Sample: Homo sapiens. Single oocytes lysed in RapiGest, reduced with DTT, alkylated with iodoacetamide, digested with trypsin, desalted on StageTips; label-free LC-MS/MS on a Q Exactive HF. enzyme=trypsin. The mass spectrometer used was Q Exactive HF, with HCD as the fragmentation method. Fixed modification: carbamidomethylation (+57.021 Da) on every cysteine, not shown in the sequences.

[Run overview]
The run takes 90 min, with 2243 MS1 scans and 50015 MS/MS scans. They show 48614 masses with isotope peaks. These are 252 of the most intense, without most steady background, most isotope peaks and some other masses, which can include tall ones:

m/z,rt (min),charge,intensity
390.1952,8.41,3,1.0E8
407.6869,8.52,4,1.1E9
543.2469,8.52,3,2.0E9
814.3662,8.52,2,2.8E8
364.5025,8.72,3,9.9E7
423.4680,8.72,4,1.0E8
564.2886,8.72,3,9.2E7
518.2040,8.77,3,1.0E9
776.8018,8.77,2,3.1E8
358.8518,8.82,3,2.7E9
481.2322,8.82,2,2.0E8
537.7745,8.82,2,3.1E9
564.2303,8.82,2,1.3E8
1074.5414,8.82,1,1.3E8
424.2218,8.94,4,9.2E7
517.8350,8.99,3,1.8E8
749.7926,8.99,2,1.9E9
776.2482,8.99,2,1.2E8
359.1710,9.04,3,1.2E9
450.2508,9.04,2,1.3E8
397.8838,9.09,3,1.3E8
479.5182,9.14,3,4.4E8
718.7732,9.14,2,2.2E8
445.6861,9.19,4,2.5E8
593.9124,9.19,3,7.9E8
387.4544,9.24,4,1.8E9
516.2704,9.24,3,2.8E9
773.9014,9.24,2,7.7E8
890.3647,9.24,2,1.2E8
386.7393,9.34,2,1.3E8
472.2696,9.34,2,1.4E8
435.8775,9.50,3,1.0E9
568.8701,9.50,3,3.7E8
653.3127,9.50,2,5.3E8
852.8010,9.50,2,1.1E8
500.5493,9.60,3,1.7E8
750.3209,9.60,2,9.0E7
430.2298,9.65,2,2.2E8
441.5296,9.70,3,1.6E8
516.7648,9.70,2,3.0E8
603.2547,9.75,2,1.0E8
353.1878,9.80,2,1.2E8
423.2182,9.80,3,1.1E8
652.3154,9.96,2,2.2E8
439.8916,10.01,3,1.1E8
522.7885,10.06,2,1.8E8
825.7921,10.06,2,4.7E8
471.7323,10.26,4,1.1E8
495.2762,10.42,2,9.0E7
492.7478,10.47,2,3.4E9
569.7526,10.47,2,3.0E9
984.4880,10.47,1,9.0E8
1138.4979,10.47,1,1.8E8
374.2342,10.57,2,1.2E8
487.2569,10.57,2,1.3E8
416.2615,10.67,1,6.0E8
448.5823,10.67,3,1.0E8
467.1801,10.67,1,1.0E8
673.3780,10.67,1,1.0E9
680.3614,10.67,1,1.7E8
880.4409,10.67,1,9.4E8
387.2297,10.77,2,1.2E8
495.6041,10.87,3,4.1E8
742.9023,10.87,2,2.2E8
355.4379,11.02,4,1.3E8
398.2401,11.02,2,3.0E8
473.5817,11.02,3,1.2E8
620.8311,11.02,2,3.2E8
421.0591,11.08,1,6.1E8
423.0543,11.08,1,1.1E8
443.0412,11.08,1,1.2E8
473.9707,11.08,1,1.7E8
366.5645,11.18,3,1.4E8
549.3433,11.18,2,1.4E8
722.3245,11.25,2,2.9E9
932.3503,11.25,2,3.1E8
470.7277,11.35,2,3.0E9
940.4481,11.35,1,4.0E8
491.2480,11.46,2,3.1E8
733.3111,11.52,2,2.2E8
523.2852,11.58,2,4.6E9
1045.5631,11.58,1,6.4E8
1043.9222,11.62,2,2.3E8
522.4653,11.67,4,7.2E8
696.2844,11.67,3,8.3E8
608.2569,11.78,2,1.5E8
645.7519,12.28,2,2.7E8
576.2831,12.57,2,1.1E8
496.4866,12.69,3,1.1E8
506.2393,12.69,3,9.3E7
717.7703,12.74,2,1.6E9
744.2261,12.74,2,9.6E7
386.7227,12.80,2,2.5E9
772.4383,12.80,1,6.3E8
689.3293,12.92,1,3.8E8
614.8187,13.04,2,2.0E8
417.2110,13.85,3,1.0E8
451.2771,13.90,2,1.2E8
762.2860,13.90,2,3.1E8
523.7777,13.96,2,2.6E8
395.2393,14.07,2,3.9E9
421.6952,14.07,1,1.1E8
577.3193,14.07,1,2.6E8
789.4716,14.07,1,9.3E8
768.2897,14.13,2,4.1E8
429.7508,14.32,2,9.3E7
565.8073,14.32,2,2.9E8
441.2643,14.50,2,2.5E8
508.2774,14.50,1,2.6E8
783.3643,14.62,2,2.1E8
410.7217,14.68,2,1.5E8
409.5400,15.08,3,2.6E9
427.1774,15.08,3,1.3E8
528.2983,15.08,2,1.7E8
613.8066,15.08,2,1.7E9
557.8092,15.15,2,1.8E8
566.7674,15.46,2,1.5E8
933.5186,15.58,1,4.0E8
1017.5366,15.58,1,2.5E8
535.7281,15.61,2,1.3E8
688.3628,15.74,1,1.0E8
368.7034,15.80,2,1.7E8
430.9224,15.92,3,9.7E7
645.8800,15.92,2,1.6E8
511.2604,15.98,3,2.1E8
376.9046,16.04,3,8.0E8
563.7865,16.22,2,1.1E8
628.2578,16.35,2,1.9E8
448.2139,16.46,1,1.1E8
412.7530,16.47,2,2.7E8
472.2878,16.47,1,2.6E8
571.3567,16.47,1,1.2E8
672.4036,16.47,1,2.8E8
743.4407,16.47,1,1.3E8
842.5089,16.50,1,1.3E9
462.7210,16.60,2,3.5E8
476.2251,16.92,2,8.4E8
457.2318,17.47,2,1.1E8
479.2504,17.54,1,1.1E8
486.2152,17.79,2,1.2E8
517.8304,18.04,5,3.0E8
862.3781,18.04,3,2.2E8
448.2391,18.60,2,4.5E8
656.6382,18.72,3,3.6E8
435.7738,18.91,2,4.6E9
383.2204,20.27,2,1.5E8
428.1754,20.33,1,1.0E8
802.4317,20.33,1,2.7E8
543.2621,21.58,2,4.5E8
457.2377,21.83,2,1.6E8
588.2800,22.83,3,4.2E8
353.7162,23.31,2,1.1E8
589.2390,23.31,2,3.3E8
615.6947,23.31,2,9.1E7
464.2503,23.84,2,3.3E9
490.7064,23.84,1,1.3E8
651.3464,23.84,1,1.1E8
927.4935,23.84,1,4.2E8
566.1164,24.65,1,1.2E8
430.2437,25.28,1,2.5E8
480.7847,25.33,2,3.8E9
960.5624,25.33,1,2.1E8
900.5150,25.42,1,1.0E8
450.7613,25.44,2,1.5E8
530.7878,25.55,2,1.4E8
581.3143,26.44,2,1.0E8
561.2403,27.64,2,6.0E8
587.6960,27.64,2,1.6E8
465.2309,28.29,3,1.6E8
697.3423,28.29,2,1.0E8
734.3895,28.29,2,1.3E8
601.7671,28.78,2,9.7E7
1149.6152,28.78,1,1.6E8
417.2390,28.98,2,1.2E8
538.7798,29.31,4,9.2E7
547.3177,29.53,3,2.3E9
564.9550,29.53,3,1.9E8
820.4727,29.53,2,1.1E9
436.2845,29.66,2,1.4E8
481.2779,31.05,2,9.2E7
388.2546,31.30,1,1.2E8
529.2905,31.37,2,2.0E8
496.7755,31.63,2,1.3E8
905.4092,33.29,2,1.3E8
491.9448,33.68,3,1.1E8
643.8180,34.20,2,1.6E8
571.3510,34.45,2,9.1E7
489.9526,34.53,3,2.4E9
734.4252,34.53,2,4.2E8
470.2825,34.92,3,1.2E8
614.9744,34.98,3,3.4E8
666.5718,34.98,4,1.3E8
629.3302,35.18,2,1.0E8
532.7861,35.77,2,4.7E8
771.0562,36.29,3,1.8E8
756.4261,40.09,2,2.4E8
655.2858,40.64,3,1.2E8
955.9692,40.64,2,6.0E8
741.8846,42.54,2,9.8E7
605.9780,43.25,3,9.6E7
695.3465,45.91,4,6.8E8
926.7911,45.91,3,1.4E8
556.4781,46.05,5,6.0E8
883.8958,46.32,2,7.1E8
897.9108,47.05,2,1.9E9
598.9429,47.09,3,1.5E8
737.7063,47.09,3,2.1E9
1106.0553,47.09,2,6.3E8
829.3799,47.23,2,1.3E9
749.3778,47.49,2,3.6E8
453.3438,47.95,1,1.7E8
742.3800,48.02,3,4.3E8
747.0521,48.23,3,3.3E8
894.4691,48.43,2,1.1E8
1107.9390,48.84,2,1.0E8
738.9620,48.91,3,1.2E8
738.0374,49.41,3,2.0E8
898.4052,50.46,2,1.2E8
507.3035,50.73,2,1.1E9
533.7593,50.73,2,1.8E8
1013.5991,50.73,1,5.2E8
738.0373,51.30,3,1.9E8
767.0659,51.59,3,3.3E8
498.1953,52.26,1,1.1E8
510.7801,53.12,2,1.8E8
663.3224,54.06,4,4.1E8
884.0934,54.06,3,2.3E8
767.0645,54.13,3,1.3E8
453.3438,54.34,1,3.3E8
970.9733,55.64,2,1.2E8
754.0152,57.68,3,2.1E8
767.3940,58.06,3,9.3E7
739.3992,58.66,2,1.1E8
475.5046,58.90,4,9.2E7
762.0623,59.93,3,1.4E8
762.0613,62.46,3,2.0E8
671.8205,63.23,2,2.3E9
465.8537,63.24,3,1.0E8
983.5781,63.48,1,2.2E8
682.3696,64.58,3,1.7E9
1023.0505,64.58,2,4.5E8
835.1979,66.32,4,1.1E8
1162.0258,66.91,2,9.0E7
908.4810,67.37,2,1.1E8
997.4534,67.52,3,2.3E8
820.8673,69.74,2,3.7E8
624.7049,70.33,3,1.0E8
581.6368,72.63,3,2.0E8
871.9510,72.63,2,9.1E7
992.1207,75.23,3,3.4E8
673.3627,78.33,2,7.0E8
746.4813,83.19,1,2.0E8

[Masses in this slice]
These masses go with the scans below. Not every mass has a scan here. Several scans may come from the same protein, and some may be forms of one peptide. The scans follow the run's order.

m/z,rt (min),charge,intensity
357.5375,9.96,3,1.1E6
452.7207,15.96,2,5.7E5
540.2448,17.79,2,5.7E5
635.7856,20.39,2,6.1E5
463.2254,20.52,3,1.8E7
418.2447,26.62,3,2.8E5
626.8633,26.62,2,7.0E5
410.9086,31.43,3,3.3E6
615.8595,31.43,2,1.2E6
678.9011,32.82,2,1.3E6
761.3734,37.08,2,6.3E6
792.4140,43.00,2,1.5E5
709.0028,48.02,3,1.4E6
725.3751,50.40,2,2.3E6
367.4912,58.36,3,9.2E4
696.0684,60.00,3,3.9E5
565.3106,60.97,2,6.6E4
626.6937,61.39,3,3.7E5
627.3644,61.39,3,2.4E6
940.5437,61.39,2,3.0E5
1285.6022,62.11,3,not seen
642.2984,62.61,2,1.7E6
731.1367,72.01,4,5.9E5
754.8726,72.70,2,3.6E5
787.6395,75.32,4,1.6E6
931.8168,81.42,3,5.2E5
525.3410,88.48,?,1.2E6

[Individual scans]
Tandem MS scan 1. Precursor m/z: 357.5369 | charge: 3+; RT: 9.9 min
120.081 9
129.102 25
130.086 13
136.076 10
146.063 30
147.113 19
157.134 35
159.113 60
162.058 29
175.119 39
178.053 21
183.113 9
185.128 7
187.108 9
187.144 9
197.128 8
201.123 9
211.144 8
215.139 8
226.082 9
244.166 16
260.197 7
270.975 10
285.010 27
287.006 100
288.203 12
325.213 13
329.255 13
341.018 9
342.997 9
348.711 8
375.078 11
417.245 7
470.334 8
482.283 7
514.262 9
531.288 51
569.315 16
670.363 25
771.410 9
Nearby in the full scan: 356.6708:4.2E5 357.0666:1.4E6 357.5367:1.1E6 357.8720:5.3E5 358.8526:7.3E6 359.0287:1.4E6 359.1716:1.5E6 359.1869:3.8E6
Peaks accounted for:
175.12: y1 +R
288.20: y2 +L
482.28: y4 +GH
569.32: y5 +S
670.36: y6 +T
771.41: y7 +T
187.11: b2 +SV
159.11: a2
Proposed sequence: SVLTTSGHLR
Est. probability: 0.99

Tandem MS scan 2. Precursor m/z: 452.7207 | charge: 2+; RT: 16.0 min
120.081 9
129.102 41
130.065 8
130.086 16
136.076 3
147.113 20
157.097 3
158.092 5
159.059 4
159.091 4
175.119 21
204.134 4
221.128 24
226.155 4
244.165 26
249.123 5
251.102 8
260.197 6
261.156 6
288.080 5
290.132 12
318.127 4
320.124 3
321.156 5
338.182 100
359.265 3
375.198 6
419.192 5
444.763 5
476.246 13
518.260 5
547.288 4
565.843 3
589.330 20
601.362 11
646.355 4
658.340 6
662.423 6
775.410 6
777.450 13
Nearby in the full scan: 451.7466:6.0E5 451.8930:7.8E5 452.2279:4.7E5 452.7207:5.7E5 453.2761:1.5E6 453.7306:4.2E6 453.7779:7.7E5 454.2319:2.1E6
Peaks accounted for: -
Proposed sequence: unknown

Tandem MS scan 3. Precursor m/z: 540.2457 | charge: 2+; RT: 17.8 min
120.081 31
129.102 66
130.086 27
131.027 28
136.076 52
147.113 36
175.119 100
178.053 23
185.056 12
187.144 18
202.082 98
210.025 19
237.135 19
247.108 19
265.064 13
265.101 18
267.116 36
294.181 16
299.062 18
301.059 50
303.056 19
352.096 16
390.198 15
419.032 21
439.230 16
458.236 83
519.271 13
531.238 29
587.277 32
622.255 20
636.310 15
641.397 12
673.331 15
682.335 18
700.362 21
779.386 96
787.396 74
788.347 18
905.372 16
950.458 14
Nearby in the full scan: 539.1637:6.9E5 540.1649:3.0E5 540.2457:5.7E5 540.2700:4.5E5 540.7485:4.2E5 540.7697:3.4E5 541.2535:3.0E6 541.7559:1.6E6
Peaks accounted for:
175.12: y1 +R
439.23: y3 +TY
673.33: y5 +SF
905.37: b7
531.24: p-H2O^2
120.08: imm. F
136.08: imm. Y
Proposed sequence: QYDSFTYR
Est. probability: 0.98

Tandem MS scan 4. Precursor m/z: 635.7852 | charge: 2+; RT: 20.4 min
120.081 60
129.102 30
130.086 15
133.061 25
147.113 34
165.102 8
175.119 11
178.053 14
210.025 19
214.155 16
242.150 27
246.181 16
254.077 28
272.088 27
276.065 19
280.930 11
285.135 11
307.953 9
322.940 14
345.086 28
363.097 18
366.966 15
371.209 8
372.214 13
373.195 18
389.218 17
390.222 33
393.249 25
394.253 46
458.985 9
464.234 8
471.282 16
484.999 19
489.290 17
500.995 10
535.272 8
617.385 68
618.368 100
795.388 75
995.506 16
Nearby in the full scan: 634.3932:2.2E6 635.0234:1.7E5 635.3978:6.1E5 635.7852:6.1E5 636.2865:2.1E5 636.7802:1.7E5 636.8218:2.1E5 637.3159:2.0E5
Peaks accounted for:
147.11: y1 +K
464.23: y4 +TES
535.27: y5 +A
795.39: y7 +PY
995.51: y9 +SL
276.07: b2 +DC
363.10: b3 +S
129.10: y1-H2O
130.09: y1-NH3
345.09: b3-H2O
Proposed sequence: DCSLPYATESK
Est. probability: 0.99

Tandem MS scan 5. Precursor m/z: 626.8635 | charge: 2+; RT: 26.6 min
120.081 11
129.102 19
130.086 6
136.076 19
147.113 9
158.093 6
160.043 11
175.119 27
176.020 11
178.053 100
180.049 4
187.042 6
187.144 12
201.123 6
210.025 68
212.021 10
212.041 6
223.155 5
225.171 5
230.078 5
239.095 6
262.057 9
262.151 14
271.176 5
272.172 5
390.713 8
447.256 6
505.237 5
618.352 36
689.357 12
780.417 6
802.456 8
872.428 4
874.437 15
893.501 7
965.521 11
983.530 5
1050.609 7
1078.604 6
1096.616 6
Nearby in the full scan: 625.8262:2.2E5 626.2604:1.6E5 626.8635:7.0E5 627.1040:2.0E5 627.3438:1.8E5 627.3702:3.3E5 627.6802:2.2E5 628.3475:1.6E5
Peaks accounted for:
175.12: y1 +R
983.53: y8
1096.62: y9 +I
802.46: b7
965.52: b8 +Y
1078.60: b9 +L
158.09: y1-NH3
271.18: y2-NH3
1050.61: a9
618.35: p-NH3^2
136.08: imm. Y
Proposed sequence: RIQLYGAYLR
Est. probability: 0.99

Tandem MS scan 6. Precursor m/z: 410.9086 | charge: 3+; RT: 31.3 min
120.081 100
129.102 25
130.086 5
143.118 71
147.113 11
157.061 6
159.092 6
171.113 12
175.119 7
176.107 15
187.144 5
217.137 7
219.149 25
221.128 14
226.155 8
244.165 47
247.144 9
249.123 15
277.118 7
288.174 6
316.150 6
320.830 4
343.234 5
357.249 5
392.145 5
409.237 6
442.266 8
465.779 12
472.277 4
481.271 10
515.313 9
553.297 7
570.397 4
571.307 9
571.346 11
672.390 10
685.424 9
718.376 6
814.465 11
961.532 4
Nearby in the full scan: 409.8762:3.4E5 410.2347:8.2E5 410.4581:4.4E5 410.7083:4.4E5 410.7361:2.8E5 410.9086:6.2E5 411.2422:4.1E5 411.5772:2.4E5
Peaks accounted for:
147.11: y1 +K
244.17: y2 +P
343.23: y3 +V
570.40: y5 +VK
685.42: y6 +D
814.47: y7 +E
961.53: y8 +F
481.27: y8^2
171.11: b2 +GI
129.10: y1-H2O
130.09: y1-NH3
226.16: y2-H2O
143.12: a2
219.15: int. VF-CO
247.14: int. VF
249.12: int. FE-CO
277.12: int. FE
392.15: int. FED
442.27: int. DVKV
120.08: imm. F
Proposed sequence: GIVFEDVKVPK
Est. probability: 0.99

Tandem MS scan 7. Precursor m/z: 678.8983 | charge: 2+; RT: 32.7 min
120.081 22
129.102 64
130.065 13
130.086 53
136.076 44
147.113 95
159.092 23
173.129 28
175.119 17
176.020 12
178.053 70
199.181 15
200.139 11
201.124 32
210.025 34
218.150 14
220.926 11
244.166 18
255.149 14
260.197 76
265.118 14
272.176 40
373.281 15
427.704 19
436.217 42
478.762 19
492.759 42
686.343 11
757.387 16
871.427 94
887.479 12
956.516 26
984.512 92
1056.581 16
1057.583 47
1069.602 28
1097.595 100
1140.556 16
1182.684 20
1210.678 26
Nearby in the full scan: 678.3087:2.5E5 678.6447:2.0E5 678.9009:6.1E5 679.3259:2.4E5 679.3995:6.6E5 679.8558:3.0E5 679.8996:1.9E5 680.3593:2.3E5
Peaks accounted for:
147.11: y1 +K
260.20: y2 +I
373.28: y3 +L
686.34: b6
757.39: b7 +A
871.43: b8 +N
436.22: b8^2
984.51: b9 +L
492.76: b9^2
1097.60: b10 +L
1210.68: b11 +I
129.10: y1-H2O
130.09: y1-NH3
427.70: b8-NH3^2
956.52: a9
1069.60: a10
1182.68: a11
Proposed sequence: ASREELANLLIK
Est. probability: 0.99

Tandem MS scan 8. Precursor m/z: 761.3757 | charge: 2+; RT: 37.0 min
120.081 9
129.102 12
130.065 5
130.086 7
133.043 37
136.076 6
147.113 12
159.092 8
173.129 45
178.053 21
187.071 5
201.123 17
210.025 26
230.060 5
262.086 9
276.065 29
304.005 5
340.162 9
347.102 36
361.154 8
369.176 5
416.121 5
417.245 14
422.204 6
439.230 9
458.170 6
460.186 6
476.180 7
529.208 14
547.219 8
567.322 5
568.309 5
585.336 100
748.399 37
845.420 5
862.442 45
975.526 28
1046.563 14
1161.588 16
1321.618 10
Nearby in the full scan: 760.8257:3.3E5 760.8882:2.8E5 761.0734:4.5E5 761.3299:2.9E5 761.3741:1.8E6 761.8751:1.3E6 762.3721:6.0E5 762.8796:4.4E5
Peaks accounted for:
147.11: y1 +K
417.25: y4 +GNV
585.34: y6 +PA
748.40: y7 +Y
862.44: y8 +N
975.53: y9 +L
1046.56: y10 +A
1161.59: y11 +D
1321.62: y12 +C
201.12: b2 +SL
361.15: b3 +C
476.18: b4 +D
547.22: b5 +A
129.10: y1-H2O
130.09: y1-NH3
568.31: y6-NH3
845.42: y8-NH3
458.17: b4-H2O
529.21: b5-H2O
173.13: a2
187.07: int. DA
276.07: int. CD
340.16: int. PAGN
347.10: int. CDA
439.23: int. PAGNV
460.19: int. LCDA
133.04: imm. C(cam)
136.08: imm. Y
Proposed sequence: SLCDALNYPAGNVK
Est. probability: 0.99

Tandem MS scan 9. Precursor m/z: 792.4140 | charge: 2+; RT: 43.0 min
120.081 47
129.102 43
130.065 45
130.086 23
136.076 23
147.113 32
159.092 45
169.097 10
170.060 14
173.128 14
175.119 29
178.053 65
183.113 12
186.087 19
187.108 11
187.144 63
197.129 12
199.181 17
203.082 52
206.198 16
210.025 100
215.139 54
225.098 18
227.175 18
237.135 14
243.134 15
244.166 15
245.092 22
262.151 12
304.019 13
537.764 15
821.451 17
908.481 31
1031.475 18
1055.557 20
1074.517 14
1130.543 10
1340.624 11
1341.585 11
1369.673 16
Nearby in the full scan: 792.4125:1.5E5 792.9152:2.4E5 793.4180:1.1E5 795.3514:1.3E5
Peaks accounted for:
147.11: y1 +K
821.45: y7
908.48: y8 +S
1055.56: y9 +F
1369.67: y12 +GQE
215.14: b2 +TL
129.10: y1-H2O
130.09: y1-NH3
197.13: b2-H2O
187.14: a2
244.17: a3
120.08: imm. F
136.08: imm. Y
Proposed sequence: TLGQEFSGYVQQVK
Est. probability: 0.85

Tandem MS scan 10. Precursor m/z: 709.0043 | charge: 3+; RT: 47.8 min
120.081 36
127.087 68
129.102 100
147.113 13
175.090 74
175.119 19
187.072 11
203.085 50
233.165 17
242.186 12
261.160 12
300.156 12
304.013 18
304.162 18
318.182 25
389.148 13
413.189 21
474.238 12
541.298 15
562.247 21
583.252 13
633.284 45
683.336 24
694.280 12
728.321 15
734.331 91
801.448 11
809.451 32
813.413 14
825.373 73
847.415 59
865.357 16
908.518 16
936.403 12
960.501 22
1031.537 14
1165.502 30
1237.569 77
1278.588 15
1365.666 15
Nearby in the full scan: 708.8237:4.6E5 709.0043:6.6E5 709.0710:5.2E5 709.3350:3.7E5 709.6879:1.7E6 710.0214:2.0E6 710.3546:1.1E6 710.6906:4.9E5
Peaks accounted for:
175.12: y1 +R
304.16: y2 +E
562.25: y4 +EE
633.28: y5 +A
734.33: y6 +T
847.42: y7 +L
960.50: y8 +L
1031.54: y9 +A
865.36: b7
1165.50: b10 +TQA
583.25: b10^2
1278.59: b11 +L
474.24: b4-H2O
120.08: imm. F
Proposed sequence: KTDFDEETQALLTAEEER
Est. probability: 0.99
Probably mixed in: AMEGIFIKPSVEPSAGHDEL [z=3] - b2 203.09, b4 389.15, y7 728.32, y8 825.37, y12 1237.57, y13 1365.67

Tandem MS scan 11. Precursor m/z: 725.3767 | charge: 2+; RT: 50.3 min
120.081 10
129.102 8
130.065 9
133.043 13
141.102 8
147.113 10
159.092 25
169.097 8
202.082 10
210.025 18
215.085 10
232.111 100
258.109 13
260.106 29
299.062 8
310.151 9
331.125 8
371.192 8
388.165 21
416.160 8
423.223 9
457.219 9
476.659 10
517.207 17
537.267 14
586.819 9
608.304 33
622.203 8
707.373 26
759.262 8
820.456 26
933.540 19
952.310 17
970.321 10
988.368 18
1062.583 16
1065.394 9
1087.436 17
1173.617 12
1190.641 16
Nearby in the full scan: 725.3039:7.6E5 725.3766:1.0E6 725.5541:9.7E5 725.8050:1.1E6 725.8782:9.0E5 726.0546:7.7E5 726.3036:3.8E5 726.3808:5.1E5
Peaks accounted for:
147.11: y1 +K
423.22: y3 +FE
537.27: y4 +N
608.30: y5 +A
707.37: y6 +V
820.46: y7 +L
933.54: y8 +L
1062.58: y9 +E
1190.64: y10 +Q
260.11: b2 +CV
388.17: b3 +Q
517.21: b4 +E
129.10: y1-H2O
1173.62: y10-NH3
586.82: y10-H2O^2
133.04: a1
232.11: a2
258.11: int. QE
371.19: int. QEL
120.08: imm. F
Proposed sequence: CVQELLVANFEK
Est. probability: 0.99

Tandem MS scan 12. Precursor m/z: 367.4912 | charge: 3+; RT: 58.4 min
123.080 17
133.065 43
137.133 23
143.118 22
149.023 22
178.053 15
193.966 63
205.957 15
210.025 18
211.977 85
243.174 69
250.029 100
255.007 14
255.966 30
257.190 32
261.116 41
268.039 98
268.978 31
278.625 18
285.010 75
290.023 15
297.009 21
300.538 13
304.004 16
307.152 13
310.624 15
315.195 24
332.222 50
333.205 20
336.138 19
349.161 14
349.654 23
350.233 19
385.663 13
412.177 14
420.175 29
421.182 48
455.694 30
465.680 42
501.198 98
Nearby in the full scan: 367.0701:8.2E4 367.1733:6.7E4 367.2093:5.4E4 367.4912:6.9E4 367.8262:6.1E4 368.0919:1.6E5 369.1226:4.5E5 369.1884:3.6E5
Peaks accounted for: -
Proposed sequence: unassigned

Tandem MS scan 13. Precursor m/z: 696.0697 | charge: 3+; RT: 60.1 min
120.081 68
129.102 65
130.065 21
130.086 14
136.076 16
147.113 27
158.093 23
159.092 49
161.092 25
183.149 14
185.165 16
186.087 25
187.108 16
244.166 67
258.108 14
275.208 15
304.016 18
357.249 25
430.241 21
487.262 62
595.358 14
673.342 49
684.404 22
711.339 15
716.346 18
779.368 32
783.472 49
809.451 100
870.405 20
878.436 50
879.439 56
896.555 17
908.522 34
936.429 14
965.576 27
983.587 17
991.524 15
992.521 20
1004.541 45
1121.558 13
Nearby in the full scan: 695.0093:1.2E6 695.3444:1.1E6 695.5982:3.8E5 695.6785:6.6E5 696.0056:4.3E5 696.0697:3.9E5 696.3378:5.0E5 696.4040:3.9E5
Peaks accounted for:
147.11: y1 +K
244.17: y2 +P
357.25: y3 +L
1004.54: y9
684.40: b7
783.47: b8 +V
896.56: b9 +L
983.59: b10 +S
129.10: y1-H2O
130.09: y1-NH3
965.58: b10-H2O
136.08: imm. Y
Proposed sequence: KGLINTGVLSVGADQYLLPK
Est. probability: 0.90
Probably mixed in: DKEETLPLEDGWWGPGTR [z=3] - y4 430.24, y5 487.26, y6 673.34, b6 716.35

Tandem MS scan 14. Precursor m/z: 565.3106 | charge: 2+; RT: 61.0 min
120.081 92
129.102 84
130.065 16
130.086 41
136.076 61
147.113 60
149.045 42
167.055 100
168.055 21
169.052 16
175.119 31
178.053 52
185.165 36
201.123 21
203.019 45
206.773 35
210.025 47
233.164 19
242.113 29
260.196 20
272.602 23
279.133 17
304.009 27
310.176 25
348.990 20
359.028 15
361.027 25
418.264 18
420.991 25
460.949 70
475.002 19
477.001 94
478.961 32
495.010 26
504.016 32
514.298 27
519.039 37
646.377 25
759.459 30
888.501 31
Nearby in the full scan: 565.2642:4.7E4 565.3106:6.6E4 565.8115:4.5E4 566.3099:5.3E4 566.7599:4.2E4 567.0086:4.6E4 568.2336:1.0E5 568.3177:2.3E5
Peaks accounted for:
147.11: y1 +K
260.20: y2 +L
418.26: y4 +SA
646.38: y6 +DL
759.46: y7 +I
888.50: y8 +E
242.11: b2 +(+42.01)-AQ
129.10: y1-H2O
130.09: y1-NH3
Proposed sequence: (+42.01)-AQEIDLSALK
Est. probability: 0.99

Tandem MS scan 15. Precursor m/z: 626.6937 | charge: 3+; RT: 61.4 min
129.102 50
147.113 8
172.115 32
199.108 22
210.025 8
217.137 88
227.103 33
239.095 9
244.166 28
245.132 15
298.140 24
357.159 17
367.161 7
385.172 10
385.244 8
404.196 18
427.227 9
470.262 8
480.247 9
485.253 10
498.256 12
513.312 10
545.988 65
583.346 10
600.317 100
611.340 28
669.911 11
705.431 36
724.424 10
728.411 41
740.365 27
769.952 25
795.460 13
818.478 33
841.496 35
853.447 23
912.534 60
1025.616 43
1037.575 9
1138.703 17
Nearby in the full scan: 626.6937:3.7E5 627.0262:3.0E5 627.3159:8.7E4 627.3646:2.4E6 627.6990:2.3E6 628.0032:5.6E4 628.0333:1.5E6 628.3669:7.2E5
Peaks accounted for: -
Proposed sequence: none found

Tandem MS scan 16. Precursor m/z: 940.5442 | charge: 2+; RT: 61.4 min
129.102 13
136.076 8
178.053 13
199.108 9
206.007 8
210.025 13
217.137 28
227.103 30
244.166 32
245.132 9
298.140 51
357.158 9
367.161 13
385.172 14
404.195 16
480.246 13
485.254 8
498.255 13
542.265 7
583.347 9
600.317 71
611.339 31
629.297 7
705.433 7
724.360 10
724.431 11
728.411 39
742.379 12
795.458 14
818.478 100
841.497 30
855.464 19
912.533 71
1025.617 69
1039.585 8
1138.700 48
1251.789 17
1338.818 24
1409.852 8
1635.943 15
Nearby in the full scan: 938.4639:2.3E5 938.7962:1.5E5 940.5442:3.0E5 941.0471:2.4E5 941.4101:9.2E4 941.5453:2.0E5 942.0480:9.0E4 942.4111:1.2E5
Peaks accounted for:
244.17: y2 +PK
404.20: y3 +C
600.32: y5 +PV
728.41: y6 +K
841.50: y7 +I
912.53: y8 +A
1025.62: y9 +I
1138.70: y10 +L
1251.79: y11 +L
1338.82: y12 +S
1409.85: y13 +A
705.43: y13^2
1635.94: y15 +PE
818.48: y15^2
245.13: b2 +ML
542.27: b5 +PEA
629.30: b6 +S
742.38: b7 +L
855.46: b8 +L
1039.59: b10 +IA
129.10: y1-H2O
485.25: y4-H2O
217.14: a2
199.11: int. PE-CO
227.10: int. PE
298.14: int. PEA
357.16: int. PVC
385.17: int. PEAS
498.26: int. PEASL
611.34: int. PEASLL
Proposed sequence: MLPEASLLIAIKPVCPK
Est. probability: 0.99

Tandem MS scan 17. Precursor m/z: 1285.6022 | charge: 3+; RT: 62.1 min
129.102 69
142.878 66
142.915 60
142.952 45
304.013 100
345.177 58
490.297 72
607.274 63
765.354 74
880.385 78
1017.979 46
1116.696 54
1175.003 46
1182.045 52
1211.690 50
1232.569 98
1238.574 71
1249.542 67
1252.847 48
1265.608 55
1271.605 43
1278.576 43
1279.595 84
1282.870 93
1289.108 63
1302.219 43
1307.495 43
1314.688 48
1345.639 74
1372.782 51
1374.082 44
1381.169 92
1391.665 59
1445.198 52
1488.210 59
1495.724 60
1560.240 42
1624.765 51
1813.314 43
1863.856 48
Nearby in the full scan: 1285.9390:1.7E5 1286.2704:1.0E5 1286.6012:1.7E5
Peaks accounted for:
490.30: y4
765.35: y6 +CD
880.39: y7 +D
1182.05: y20^2
1232.57: y21^2 +T
1289.11: y22^2 +L
1345.64: y23^2 +L
1381.17: y24^2 +A
1445.20: y25^2 +Q
1495.72: y26^2 +T
1560.24: y27^2 +E
1624.77: y28^2 +E
1813.31: y31^2 +DFD
1863.86: y32^2 +T
345.18: b3 +KTD
607.27: b5 +FD
1278.58: b11
1391.67: b12 +L
1488.21: b26^2
1279.60: p-H2O^3
Proposed sequence: KTDFDEETQALLTAEEERNPNLTITDDCDTITR
Est. probability: 0.90

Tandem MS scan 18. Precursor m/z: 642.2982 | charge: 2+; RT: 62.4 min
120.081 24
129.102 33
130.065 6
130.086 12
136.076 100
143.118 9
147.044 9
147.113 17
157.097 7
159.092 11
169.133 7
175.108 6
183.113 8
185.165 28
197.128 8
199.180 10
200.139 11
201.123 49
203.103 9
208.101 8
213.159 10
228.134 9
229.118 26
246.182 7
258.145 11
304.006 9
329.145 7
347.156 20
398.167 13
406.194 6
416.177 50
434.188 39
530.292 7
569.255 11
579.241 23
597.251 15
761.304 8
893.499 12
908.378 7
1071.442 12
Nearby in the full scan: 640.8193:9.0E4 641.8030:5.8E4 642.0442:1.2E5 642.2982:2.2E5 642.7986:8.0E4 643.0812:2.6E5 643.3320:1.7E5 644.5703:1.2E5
Peaks accounted for:
147.11: y1 +K
761.30: y5
908.38: y6 +F
1071.44: y7 +Y
213.16: b2 +LV
129.10: y1-H2O
130.09: y1-NH3
185.17: a2
120.08: imm. F
136.08: imm. Y
Proposed sequence: LVYFCCFFK
Est. probability: 0.90

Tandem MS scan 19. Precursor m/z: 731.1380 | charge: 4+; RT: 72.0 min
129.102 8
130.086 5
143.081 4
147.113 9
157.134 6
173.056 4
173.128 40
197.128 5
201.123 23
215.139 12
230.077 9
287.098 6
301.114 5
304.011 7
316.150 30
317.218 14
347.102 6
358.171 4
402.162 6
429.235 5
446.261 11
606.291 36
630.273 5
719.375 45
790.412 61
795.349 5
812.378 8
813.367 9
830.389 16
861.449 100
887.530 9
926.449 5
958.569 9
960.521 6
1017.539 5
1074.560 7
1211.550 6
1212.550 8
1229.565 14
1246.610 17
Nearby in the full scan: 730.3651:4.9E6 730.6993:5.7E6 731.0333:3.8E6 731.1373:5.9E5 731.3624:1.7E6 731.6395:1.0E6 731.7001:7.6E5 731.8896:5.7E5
Peaks accounted for:
147.11: y1 +K
887.53: y8
958.57: y9 +A
129.10: y1-H2O
130.09: y1-NH3
215.14: a2
Proposed sequence: ELALVNCHLSPIDCEVLAGLLTNNKK
Est. probability: 0.60

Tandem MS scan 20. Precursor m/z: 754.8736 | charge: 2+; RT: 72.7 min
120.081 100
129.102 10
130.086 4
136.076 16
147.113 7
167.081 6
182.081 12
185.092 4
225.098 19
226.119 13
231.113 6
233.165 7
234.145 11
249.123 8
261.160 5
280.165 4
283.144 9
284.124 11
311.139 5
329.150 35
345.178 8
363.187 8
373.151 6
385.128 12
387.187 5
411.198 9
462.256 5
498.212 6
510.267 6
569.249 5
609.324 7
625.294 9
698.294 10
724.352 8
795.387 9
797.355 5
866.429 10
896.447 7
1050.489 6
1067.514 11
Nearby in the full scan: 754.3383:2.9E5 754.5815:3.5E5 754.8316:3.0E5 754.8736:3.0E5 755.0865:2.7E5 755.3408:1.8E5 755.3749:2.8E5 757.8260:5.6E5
Peaks accounted for:
182.08: y1 +Y
329.15: y2 +F
1067.51: b11
311.14: y2-H2O
1050.49: b11-NH3
226.12: int. PQ
233.17: int. IF-CO
261.16: int. IF
387.19: int. DSLA
411.20: int. PQGQ
510.27: int. PQGQV
625.29: int. PQGQVD
120.08: imm. F
136.08: imm. Y
Proposed sequence: GNPQGQVDSLAIFY
Est. probability: 0.60

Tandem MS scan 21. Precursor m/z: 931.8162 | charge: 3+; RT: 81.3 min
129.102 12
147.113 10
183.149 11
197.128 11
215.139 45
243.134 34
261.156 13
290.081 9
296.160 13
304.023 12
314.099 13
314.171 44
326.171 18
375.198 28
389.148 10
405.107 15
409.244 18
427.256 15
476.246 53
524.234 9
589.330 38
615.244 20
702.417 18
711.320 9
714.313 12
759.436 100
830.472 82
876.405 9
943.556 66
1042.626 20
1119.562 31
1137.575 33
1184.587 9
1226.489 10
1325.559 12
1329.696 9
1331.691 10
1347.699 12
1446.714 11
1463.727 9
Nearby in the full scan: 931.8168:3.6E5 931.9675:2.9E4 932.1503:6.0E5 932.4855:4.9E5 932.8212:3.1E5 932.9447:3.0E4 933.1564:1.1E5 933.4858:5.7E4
Peaks accounted for:
147.11: y1 +K
261.16: y2 +N
375.20: y3 +N
476.25: y4 +T
589.33: y5 +L
702.42: y6 +L
759.44: y7 +G
830.47: y8 +A
943.56: y9 +L
1042.63: y10 +V
1331.69: y12 +CE
1446.71: y13 +D
243.13: b2 +EL
314.17: b3 +A
427.26: b4 +L
1137.58: b10
1347.70: b12 +PI
876.41: b15^2 +DCE
129.10: y1-H2O
296.16: b3-H2O
409.24: b4-H2O
1119.56: b10-H2O
1329.70: b12-H2O
215.14: a2
290.08: int. CE
326.17: int. PID
389.15: int. IDC
405.11: int. DCE
615.24: int. PIDCE
714.31: int. PIDCEV
Proposed sequence: ELALVNCHLSPIDCEVLAGLLTNNK
Est. probability: 0.99

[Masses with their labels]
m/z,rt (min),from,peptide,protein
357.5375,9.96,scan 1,SVLTTSGHLR,NLRP4
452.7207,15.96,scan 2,no label,-
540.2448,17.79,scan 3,QYDSFTYR,TMED3
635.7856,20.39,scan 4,DCSLPYATESK,FBLN1
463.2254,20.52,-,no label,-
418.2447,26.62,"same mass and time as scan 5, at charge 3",RIQLYGAYLR,BSCL2
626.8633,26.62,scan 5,RIQLYGAYLR,BSCL2
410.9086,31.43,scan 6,GIVFEDVKVPK,ACADM
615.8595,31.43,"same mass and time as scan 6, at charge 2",GIVFEDVKVPK,ACADM
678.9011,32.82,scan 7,ASREELANLLIK,NLRP4
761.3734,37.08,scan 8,SLCDALNYPAGNVK,NLRP4
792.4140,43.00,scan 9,TLGQEFSGYVQQVK,FH
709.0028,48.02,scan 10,KTDFDEETQALLTAEEER,NLRP4
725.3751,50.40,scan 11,CVQELLVANFEK,NLRP4
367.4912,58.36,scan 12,no label,-
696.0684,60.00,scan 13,KGLINTGVLSVGADQYLLPK,KDM1B
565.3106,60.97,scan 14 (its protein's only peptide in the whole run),(+42.01)-AQEIDLSALK,SYTL3 (rests on one peptide)
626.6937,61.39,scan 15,no label,-
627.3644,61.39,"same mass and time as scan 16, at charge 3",MLPEASLLIAIKPVCPK,NLRP4
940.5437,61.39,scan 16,MLPEASLLIAIKPVCPK,NLRP4
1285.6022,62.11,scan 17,KTDFDEETQALLTAEEERNPNLTITDDCDTITR,NLRP4
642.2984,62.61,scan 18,LVYFCCFFK,NLRP4
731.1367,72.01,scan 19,ELALVNCHLSPIDCEVLAGLLTNNKK (uncertain),"NLRP4, if the peptide is right"
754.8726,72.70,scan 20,GNPQGQVDSLAIFY (uncertain),"NLRP4, if the peptide is right"
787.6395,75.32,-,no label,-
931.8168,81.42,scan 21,ELALVNCHLSPIDCEVLAGLLTNNK,NLRP4
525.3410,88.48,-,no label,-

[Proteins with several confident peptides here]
- Scans 1, 7, 8, 10, 11, 16, 17, 18 and 21: 9 peptides of NACHT, LRR and PYD domains-containing protein 4 (NLRP4, Q96MN2). These scans cover residues 50-61, 269-285, 308-316, 479-490, 632-641, 713-751 and 959-991 of its 994 residues. Scans 19 and 20 may belong here too.